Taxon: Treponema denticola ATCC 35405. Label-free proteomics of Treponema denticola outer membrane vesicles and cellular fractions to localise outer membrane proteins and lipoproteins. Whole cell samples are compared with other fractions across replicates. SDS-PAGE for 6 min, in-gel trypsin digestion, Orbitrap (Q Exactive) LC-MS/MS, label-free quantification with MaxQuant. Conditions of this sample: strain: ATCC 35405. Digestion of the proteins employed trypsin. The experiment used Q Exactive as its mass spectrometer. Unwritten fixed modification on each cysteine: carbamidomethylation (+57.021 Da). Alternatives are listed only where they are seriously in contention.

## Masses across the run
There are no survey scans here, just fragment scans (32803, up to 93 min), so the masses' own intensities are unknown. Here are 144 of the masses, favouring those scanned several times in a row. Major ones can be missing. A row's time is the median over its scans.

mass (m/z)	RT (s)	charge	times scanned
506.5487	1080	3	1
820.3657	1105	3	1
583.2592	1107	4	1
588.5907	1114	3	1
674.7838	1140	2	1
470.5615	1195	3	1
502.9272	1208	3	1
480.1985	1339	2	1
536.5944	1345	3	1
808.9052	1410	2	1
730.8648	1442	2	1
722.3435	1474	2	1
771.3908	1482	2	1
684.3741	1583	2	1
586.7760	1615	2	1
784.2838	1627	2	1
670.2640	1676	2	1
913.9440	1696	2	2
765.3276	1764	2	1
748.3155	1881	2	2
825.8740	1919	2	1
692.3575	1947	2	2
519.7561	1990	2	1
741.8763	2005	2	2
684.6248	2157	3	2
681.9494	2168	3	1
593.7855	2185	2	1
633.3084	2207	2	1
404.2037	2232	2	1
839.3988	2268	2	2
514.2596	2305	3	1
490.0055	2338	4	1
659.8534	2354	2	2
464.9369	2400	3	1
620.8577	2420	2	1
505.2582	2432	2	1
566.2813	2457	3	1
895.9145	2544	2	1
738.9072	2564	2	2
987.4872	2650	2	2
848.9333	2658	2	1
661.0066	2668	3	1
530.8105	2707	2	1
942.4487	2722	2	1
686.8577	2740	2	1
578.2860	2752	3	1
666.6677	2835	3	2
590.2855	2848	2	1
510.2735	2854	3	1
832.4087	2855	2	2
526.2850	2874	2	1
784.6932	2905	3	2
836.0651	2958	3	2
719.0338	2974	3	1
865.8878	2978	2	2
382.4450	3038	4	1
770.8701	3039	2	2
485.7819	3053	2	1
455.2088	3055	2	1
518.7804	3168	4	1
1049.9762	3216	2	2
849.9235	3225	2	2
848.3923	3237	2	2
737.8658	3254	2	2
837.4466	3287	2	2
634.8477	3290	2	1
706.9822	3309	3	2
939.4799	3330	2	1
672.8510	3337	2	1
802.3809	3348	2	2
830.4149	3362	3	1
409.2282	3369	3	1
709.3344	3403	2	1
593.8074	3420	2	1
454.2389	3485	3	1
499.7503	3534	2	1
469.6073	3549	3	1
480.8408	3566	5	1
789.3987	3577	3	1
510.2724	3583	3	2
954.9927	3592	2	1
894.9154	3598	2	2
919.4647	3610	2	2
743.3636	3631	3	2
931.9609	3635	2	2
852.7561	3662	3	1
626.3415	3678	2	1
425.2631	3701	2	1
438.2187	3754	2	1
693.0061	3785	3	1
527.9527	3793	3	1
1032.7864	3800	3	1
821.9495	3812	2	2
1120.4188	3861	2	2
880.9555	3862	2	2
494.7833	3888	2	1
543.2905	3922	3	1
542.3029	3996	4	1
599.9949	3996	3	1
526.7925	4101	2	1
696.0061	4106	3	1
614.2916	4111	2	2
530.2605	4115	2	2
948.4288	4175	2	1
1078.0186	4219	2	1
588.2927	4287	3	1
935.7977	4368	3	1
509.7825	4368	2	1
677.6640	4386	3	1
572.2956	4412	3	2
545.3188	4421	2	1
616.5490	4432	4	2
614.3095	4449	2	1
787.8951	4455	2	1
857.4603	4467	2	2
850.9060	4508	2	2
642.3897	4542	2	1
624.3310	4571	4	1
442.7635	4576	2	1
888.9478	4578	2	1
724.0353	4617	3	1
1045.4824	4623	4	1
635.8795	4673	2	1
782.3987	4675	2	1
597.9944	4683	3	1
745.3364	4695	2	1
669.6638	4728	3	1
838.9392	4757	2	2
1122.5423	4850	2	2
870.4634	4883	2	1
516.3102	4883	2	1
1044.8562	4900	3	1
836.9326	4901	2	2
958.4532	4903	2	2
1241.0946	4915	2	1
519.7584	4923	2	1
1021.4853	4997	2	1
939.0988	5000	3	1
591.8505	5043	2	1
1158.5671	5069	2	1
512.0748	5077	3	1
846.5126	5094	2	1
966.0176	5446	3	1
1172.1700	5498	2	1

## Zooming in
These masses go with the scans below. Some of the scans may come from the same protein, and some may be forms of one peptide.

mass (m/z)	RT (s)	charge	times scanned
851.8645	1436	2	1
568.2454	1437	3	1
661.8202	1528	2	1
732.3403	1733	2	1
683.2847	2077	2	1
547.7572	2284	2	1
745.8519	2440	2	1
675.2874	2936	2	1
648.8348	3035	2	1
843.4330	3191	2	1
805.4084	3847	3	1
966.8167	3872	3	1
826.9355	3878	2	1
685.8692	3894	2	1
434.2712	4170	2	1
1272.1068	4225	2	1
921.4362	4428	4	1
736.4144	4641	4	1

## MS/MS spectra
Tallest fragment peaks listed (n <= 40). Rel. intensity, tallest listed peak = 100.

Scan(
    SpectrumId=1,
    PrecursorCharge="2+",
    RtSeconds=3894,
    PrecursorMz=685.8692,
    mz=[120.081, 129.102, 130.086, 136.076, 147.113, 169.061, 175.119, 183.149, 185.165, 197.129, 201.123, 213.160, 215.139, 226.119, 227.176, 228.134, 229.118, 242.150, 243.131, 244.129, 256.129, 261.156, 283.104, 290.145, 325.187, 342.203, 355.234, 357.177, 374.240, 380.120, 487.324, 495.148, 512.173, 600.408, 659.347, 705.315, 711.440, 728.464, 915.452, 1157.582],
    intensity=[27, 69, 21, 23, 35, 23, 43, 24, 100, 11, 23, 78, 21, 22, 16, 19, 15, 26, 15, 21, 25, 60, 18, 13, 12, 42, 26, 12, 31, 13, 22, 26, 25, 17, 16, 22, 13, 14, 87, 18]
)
Call: EGNNDIQLLLNK
Confidence in the match: high, 98%
Annotated peaks:
y1-H2O	129.102
y1-NH3	130.086
y1	147.113
b2-H2O	169.061
y2-NH3	244.129
y2	261.156
b3-H2O	283.104
internal-IQL	355.234
internal-DIQ	357.177
y3	374.240
y4	487.324
b5-H2O	512.173
y5	600.408
y6-NH3	711.440
y6	728.464

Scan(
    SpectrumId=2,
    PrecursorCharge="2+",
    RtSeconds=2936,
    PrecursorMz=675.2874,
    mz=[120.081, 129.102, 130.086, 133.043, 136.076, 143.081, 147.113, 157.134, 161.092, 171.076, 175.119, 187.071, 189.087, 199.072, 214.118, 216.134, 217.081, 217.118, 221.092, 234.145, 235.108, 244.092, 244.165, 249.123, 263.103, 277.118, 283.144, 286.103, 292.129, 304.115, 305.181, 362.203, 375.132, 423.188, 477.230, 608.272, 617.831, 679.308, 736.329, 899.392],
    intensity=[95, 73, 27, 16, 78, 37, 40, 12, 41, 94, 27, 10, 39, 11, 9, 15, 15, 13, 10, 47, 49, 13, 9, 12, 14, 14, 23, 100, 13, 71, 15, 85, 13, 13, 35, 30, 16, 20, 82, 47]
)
Call: STDFYGAMDGASK
Confidence in the match: high, 99%
Annotated peaks:
immonium F	120.081
y1-H2O	129.102
y1-NH3	130.086
immonium Y	136.076
y1	147.113
a2	161.092
b2-H2O	171.076
b2	189.087
internal-TD-H2O	199.072
y2-H2O	216.134
internal-TD	217.081
y2-NH3	217.118
internal-YG	221.092
y2	234.145
internal-DF-CO	235.108
internal-DGA	244.092
internal-DF	263.103
b3-H2O	286.103
internal-YGA	292.129
b3	304.115
y3	305.181
y4	362.203
internal-GAMD	375.132
y5	477.230
y6	608.272
y7	679.308
y8	736.329
y9	899.392

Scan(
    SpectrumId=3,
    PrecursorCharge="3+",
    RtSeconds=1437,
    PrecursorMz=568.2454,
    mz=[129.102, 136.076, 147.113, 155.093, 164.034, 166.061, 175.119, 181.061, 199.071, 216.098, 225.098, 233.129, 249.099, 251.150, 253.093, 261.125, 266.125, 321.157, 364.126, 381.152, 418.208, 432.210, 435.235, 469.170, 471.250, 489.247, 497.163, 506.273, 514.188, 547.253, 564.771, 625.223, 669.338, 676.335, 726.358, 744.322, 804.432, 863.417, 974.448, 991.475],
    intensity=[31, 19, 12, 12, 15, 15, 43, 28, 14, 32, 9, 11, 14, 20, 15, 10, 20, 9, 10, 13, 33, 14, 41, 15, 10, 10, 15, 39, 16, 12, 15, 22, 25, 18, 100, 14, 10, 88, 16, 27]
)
Call: SQDEDHQHGYAPYR
Confidence in the match: high, 99%
Annotated peaks:
immonium Y	136.076
y1	175.119
b2-NH3	199.071
b2	216.098
internal-DH-CO	225.098
internal-PY-CO	233.129
internal-DH	253.093
internal-PY	261.125
internal-HQ	266.125
y2-NH3	321.157
internal-DHQ	381.152
y3-NH3	418.208
y7^2	432.210
y3	435.235
y4-NH3	489.247
internal-DEDH	497.163
y4	506.273
y9^2	564.771
y5	669.338
y6	726.358
y12^2	744.322
y7	863.417
y8-NH3	974.448
y8	991.475

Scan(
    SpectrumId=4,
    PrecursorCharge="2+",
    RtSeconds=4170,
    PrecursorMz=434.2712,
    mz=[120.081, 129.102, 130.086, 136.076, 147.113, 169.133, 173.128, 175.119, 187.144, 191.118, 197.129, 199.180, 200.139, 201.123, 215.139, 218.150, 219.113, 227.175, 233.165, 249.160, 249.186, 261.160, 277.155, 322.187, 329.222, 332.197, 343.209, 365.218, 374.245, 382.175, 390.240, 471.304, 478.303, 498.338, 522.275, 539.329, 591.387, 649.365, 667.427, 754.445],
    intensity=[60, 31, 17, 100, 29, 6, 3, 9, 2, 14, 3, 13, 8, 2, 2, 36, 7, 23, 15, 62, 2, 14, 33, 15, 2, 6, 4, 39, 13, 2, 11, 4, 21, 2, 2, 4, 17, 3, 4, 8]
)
Call: IYILFAK
Confidence in the match: high, 99%
Annotated peaks:
immonium F	120.081
y1-H2O	129.102
y1-NH3	130.086
immonium Y	136.076
y1	147.113
internal-FA-CO	191.118
internal-IL-CO	199.180
y2-H2O	200.139
y2-NH3	201.123
y2	218.150
internal-FA	219.113
internal-IL	227.175
internal-LF-CO	233.165
a2	249.160
internal-LF	261.160
b2	277.155
internal-LFA	332.197
y3	365.218
internal-ILF	374.245
b3	390.240
y4	478.303
y5	591.387
y6	754.445

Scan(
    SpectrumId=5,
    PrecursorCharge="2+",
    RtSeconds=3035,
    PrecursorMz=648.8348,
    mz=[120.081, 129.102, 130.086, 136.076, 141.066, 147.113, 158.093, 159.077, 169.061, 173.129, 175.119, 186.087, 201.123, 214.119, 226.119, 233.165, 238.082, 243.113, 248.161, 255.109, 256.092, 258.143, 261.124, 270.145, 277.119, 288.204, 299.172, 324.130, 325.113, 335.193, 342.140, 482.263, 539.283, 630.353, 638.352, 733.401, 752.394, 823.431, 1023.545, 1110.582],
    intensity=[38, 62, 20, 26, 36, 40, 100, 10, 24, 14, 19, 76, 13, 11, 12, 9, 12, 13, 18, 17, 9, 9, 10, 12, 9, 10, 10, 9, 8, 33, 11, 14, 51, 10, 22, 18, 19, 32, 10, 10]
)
Call: NASSLANVGFSTK at M+1
Confidence in the match: high, 99%
Annotated peaks:
immonium F	120.081
y1-H2O	129.102
y1-NH3	130.086
internal-AS-H2O	141.066
y1	147.113
a2	158.093
internal-AS	159.077
b2-NH3	169.061
internal-SL-CO	173.129
b2	186.087
internal-SL	201.123
internal-NV	214.119
y2	248.161
b3-H2O	255.109
b3-NH3	256.092
internal-LAN	299.172
y3	335.193
b4-H2O	342.140
y4	482.263
y5	539.283
y6	638.352
y7	752.394
y8	823.431
y10	1023.545
y11	1110.582

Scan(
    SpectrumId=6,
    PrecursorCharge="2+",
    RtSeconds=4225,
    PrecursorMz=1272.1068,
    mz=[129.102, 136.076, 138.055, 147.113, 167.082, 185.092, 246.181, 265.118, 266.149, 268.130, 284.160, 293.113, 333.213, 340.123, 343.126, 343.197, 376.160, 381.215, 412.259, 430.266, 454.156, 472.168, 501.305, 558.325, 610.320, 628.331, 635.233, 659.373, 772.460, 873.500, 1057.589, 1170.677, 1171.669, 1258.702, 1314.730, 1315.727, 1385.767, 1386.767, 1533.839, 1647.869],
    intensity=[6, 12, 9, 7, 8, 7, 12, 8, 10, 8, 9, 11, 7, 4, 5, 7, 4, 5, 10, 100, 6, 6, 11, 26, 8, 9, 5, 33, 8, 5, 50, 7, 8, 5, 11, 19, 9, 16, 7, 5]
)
Call: YESDGTQNN[Deamidated]FAGSLPSTITGAPSVK at M+1
Confidence in the match: low, 60%
Alternatives: YESDGTQNNFAGSLPSTITGAPSVK at M+2 (very low, 10%); YESDGTQN[Deamidated]NFAGSLPSTITGAPSVK at M+1 (very low, 10%); other (very low, 20%)
Either deamidation, or the instrument picked a heavier isotope.
Annotated peaks, assuming the first:
y1-H2O	129.102
immonium Y	136.076
y1	147.113
internal-PS-H2O	167.082
internal-PS	185.092
y2	246.181
a2	265.118
internal-PSV-H2O	266.149
internal-PSV	284.160
b2	293.113
y3	333.213
internal-ITGA	343.197
y4-H2O	412.259
y4	430.266
y5	501.305
y6	558.325
b6-H2O	635.233
y7	659.373
y8	772.460
y9	873.500
y11	1057.589
y12	1170.677
y14	1314.730
y14+i	1315.727
y15	1385.767
y15+i	1386.767
y17	1647.869

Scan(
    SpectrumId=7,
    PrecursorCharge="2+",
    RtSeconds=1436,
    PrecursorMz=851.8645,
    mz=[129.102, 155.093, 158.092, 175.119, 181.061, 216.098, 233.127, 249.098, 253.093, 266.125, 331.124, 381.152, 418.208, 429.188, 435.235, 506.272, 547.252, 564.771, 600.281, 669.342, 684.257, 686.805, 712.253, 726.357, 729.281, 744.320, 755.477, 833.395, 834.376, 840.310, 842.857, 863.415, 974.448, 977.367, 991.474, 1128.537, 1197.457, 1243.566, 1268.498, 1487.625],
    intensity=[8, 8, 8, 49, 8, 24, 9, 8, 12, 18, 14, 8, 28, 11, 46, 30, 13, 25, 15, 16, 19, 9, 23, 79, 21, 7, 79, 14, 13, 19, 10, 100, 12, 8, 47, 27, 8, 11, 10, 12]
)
Same neutral mass as scan 3, in a different charge state and at about the same time. Shared peaks include that scan's y3, y4, y5, y6, y7, y8, y9^2 and y12^2.
Call: SQDEDHQHGYAPYR
Confidence in the match: high, 99%
Annotated peaks:
y1-NH3	158.092
y1	175.119
b2	216.098
internal-DH	253.093
internal-HQ	266.125
b3	331.124
internal-DHQ	381.152
y3-NH3	418.208
internal-HGYA	429.188
y3	435.235
y4	506.272
y9^2	564.771
y5	669.342
a6	684.257
y11^2	686.805
b6	712.253
y6	726.357
y12^2	744.320
b7	840.310
precursor-H2O^2	842.857
y7	863.415
y8-NH3	974.448
b8	977.367
y8	991.474
y9	1128.537
b10	1197.457
y10	1243.566
b11	1268.498
y12	1487.625

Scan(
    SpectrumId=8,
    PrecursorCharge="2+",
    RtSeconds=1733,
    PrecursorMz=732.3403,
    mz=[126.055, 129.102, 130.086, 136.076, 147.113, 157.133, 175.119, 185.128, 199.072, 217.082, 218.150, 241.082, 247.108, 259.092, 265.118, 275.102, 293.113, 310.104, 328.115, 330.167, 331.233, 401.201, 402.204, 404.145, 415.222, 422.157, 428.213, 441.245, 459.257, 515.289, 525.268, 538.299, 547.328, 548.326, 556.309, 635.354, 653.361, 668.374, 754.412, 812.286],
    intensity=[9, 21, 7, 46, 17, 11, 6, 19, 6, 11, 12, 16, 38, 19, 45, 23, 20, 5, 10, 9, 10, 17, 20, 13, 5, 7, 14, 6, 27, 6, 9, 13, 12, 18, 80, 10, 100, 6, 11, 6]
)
Call: EYEESATPPPGTGK at M+1
Confidence in the match: high, 99%
Annotated peaks:
y1-H2O	129.102
y1-NH3	130.086
immonium Y	136.076
y1	147.113
internal-ES-H2O	199.072
internal-ES	217.082
internal-EE-H2O	241.082
internal-EE	259.092
a2	265.118
b2-H2O	275.102
b2	293.113
b3-H2O	404.145
b3	422.157
y5-H2O	441.245
y5	459.257
y6-H2O	538.299
y6	556.309
y7-H2O	635.354
y7	653.361
y8	754.412

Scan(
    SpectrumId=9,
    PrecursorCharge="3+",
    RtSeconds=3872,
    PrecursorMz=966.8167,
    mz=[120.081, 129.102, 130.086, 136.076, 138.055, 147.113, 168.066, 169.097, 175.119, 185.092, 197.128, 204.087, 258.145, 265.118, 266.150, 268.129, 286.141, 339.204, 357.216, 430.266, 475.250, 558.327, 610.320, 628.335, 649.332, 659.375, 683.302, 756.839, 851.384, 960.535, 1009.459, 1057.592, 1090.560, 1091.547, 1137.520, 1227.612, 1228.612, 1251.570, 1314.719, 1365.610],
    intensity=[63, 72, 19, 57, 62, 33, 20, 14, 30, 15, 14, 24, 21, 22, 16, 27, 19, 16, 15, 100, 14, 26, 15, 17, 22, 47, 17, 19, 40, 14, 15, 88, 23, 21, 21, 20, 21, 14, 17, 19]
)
Call: LSRYESDGTQNNFAGSLPSTITGAPSVK at M+1
Confidence in the match: high, 99%
Annotated peaks:
immonium F	120.081
y1-H2O	129.102
y1-NH3	130.086
immonium Y	136.076
y1	147.113
internal-AP	169.097
internal-PS	185.092
internal-GSL	258.145
internal-PST-H2O	268.129
internal-PST	286.141
y4	430.266
y6	558.327
b5	649.332
y7	659.375
b12^2	683.302
b13^2	756.839
b7	851.384
y10	960.535
b9	1009.459
y11	1057.592
b10	1137.520
b11	1251.570
y14	1314.719
b12	1365.610

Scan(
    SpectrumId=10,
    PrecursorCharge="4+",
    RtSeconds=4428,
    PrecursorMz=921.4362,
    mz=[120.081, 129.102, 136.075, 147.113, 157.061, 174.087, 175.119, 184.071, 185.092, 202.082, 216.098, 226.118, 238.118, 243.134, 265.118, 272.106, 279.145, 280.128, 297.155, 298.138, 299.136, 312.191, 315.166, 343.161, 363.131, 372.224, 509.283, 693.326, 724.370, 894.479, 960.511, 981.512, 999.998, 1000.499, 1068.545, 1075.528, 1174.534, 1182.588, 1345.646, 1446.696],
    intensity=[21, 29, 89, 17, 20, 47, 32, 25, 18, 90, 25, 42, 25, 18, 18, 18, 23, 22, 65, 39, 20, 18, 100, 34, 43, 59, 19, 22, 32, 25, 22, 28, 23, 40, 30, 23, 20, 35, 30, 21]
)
Call: NSLPSGTPPAHYYSLGGMIEYTYNSSGITNHPQK at M+1
Confidence in the match: fairly high, 90%
Annotated peaks:
y1-H2O	129.102
immonium Y	136.075
y1	147.113
a2	174.087
b2-H2O	184.071
internal-PS	185.092
b2	202.082
internal-TN	216.098
internal-PQ	226.118
internal-IE	243.134
internal-YT	265.118
b3-H2O	297.155
b3-NH3	298.138
b3	315.166
internal-PSGT	343.161
y3	372.224
y4	509.283
b13^2	693.326
y6	724.370
y8	894.479
y9	981.512
y10	1068.545
y11	1182.588
y12	1345.646
y13	1446.696

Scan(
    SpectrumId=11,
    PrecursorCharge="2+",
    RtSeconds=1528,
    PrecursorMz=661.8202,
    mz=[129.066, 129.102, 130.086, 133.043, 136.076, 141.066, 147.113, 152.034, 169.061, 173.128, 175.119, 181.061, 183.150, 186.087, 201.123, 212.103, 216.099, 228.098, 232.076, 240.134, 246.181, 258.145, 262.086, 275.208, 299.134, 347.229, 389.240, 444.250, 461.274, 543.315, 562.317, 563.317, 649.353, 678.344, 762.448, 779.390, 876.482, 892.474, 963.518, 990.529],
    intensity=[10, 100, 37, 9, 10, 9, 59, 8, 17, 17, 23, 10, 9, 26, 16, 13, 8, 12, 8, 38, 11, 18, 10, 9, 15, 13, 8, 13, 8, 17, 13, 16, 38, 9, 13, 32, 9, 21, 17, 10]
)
Call: GQM[Oxidation]NNLSTNTVK
Confidence in the match: high, 99%
Annotated peaks:
y1-H2O	129.102
y1-NH3	130.086
y1	147.113
b2-NH3	169.061
b2	186.087
y2	246.181
y3	347.229
y4-NH3	444.250
y4	461.274
y5	562.317
y6	649.353
y7	762.448
y8	876.482
y9	990.529
Probable second peptide in the scan: LSGTALTDNSSKK (2+, m/z 661.35): b2 201.123, b3 258.145, y2 275.208, b6 543.315, y5 563.317, y6 678.344, y7 779.390, y8 892.474, y9 963.518

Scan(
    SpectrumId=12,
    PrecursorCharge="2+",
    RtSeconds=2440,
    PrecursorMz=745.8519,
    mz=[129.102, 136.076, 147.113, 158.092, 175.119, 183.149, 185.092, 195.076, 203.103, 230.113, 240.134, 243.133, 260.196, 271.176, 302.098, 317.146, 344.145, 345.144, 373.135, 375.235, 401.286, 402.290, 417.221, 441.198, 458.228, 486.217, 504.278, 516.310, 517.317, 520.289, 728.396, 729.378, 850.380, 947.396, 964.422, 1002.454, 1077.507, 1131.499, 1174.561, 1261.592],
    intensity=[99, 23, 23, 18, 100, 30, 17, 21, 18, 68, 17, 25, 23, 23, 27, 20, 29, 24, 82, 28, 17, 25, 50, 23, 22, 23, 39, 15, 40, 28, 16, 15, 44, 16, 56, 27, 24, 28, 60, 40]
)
Call: TQSPLNGNFDNQR
Confidence in the match: high, 99%
Annotated peaks:
y1-NH3	158.092
y1	175.119
b2	230.113
b3	317.146
y3	417.221
y7	850.380
y8-NH3	947.396
y8	964.422
y9	1077.507
y10	1174.561
y11	1261.592

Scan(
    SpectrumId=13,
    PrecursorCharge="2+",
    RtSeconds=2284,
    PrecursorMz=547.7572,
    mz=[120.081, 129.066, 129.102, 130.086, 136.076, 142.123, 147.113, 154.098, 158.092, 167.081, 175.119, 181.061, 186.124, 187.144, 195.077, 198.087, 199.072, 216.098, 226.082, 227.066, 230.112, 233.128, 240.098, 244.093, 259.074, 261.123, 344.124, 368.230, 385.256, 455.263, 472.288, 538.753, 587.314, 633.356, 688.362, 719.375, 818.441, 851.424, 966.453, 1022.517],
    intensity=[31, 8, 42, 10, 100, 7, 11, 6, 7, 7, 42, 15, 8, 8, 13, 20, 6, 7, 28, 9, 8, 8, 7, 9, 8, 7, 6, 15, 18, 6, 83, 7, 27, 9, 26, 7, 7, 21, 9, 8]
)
Call: QDYTDSPLR
Confidence in the match: high, 99%
Annotated peaks:
immonium Y	136.076
y1-NH3	158.092
y1	175.119
a2	216.098
b2-H2O	226.082
b2-NH3	227.066
b2	244.093
y3-NH3	368.230
y3	385.256
y4-NH3	455.263
y4	472.288
precursor-H2O^2	538.753
y5	587.314
y6	688.362
y7	851.424
y8	966.453

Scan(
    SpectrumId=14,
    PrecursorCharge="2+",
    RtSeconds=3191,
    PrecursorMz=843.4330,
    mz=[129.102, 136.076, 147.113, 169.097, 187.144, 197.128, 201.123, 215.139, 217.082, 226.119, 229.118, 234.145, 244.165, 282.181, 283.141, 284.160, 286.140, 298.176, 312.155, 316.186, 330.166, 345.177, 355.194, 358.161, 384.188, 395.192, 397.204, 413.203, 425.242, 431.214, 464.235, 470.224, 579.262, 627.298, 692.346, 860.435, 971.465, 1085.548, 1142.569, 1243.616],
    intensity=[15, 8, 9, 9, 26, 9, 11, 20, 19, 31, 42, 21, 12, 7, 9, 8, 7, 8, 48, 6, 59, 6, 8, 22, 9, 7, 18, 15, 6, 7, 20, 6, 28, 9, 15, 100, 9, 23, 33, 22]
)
Call: IDTLTGPQPAIDTESK
Confidence in the match: high, 99%
Annotated peaks:
y1-H2O	129.102
y1	147.113
internal-PA	169.097
internal-TL-CO	187.144
internal-TL-H2O	197.128
a2	201.123
internal-TL	215.139
internal-DT	217.082
internal-PQ	226.119
b2	229.118
y2	234.145
internal-PAI	282.181
internal-GPQ	283.141
internal-TLT-H2O	298.176
b3-H2O	312.155
internal-TLT	316.186
b3	330.166
y3-H2O	345.177
internal-TGPQ	384.188
b4-H2O	425.242
internal-DTLT	431.214
y4	464.235
y5	579.262
internal-PAIDTE	627.298
y6	692.346
y8	860.435
y9-NH3	971.465
y10	1085.548
y11	1142.569
y12	1243.616

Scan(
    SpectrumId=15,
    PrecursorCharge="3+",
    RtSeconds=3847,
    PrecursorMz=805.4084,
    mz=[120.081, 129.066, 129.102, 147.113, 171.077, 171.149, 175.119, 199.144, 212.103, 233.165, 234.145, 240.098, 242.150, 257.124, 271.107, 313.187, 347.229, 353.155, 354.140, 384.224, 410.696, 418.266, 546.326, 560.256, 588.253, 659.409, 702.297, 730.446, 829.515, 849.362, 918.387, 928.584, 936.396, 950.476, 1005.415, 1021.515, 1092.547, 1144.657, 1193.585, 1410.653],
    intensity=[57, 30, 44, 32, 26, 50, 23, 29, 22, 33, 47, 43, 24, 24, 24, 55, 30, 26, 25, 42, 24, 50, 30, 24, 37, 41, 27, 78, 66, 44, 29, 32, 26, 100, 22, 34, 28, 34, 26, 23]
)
Call: none found

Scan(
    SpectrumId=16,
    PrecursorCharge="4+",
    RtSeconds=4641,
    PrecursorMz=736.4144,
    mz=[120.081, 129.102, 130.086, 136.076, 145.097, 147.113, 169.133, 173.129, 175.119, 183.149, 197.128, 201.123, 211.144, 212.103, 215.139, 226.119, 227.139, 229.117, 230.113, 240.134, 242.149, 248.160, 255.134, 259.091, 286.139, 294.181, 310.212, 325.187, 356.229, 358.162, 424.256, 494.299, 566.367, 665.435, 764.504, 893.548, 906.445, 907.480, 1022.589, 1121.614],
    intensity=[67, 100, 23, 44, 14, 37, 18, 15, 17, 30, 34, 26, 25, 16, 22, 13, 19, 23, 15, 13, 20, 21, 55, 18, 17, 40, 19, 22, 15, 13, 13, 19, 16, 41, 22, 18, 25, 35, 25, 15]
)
Call: KLNPIVVEEIQSNDKLTLGDLQTVFK at M+1
Confidence in the match: fairly high, 90%
Annotated peaks:
immonium F	120.081
y1-H2O	129.102
y1-NH3	130.086
y1	147.113
y3^2	197.128
internal-LGD	286.139
y2	294.181
internal-PIV	310.212
internal-LNP	325.187
b3	356.229
internal-VEE	358.162
internal-NPIV	424.256
y4	494.299
b5	566.367
b6	665.435
b7	764.504
b8	893.548
y8	907.480
b9	1022.589
y10	1121.614

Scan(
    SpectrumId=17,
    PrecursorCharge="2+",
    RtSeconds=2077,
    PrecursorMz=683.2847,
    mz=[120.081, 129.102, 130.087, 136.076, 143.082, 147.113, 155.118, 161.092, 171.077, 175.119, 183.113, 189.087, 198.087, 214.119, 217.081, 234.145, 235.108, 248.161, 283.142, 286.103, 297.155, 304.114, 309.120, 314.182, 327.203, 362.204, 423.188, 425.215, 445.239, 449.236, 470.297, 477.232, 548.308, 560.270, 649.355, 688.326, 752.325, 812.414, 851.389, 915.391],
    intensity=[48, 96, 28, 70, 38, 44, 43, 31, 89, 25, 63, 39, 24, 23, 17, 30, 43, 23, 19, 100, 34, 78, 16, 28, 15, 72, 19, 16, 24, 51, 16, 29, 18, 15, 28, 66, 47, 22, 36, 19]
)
Relative to scan 2, the neutral mass is about 15.99 Da heavier. Recurring here: scan 2's b2, b3, y1, y2, y4 and y5. Moved by the same mass: that scan's y8 to 752.325, y9 to 915.391.
Call: STDFYGAM[Oxidation]DGASK
Confidence in the match: high, 99%
Annotated peaks:
immonium F	120.081
y1-H2O	129.102
y1-NH3	130.087
immonium Y	136.076
y1	147.113
a2	161.092
b2-H2O	171.077
b2	189.087
internal-TD	217.081
y2	234.145
b3-H2O	286.103
b3	304.114
y4	362.204
y5	477.232
y6-CH4SO	560.270
y8-CH4SO	688.326
y8	752.325
y9-CH4SO	851.389
y9	915.391

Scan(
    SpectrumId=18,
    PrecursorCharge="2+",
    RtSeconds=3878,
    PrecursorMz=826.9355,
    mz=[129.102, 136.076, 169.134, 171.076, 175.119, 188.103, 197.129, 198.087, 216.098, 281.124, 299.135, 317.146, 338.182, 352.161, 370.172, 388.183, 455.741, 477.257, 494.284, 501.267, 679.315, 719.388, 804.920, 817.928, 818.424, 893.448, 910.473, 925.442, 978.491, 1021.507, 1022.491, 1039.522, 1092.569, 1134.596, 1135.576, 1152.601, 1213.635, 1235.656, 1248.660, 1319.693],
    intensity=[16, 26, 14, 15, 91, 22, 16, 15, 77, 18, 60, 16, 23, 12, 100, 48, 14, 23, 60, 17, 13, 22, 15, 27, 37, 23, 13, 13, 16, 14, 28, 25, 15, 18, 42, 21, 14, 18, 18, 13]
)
Call: NTTAILETISDYRR
Confidence in the match: high, 99%
Annotated peaks:
immonium Y	136.076
y1	175.119
a2	188.103
b2-H2O	198.087
b2	216.098
b3-H2O	299.135
b3	317.146
b4-H2O	370.172
b4	388.183
y7^2	455.741
y3-NH3	477.257
y3	494.284
b5	501.267
y5-NH3	679.315
y12^2	719.388
precursor-H2O^2	817.928
precursor-NH3^2	818.424
y7-NH3	893.448
y7	910.473
y8-H2O	1021.507
y8-NH3	1022.491
y8	1039.522
y9-H2O	1134.596
y9-NH3	1135.576
y9	1152.601
y10-NH3	1248.660
y11-NH3	1319.693

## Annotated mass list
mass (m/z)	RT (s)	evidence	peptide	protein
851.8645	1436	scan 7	SQDEDHQHGYAPYR	Surface antigen, putative (Q73M73)
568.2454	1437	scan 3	SQDEDHQHGYAPYR	Surface antigen, putative (Q73M73)
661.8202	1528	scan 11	GQM[Oxidation]NNLSTNTVK	Surface antigen, putative (Q73M73)
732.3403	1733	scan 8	EYEESATPPPGTGK at M+1	Surface antigen, putative (Q73M73)
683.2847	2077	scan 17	STDFYGAM[Oxidation]DGASK	flhA
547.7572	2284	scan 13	QDYTDSPLR	Surface antigen, putative (Q73M73)
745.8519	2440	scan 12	TQSPLNGNFDNQR	Surface antigen, putative (Q73M73)
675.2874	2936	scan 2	STDFYGAMDGASK	flhA
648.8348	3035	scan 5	NASSLANVGFSTK at M+1	Surface antigen, putative (Q73M73)
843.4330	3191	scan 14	IDTLTGPQPAIDTESK	flhA
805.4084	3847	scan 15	unlabelled	-
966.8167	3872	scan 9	LSRYESDGTQNNFAGSLPSTITGAPSVK at M+1	Surface antigen, putative (Q73M73)
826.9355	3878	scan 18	NTTAILETISDYRR	flhA
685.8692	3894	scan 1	EGNNDIQLLLNK	Surface antigen, putative (Q73M73)
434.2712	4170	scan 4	IYILFAK	Surface antigen, putative (Q73M73)
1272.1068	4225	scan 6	YESDGTQNN[Deamidated]FAGSLPSTITGAPSVK at M+1 (uncertain)	Surface antigen, putative (Q73M73)
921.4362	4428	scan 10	NSLPSGTPPAHYYSLGGMIEYTYNSSGITNHPQK at M+1	Surface antigen, putative (Q73M73)
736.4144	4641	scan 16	KLNPIVVEEIQSNDKLTLGDLQTVFK at M+1	flhA

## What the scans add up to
- Scans 1, 3, 4, 5, 6, 7, 8, 9, 10, 11, 12 and 13: 11 peptides of Surface antigen, putative (TDE_1636, Q73M73). These scans cover residues 112-136, 181-208, 319-359, 441-454, 629-637, 694-705, 713-725 and 732-745 of its 812 residues.
- Scans 2, 14, 16, 17 and 18: 4 peptides of Flagellar biosynthesis protein FlhA (flhA, Q73RN3). These scans cover residues 183-195, 515-540, 551-564 and 613-628 of its 698 residues.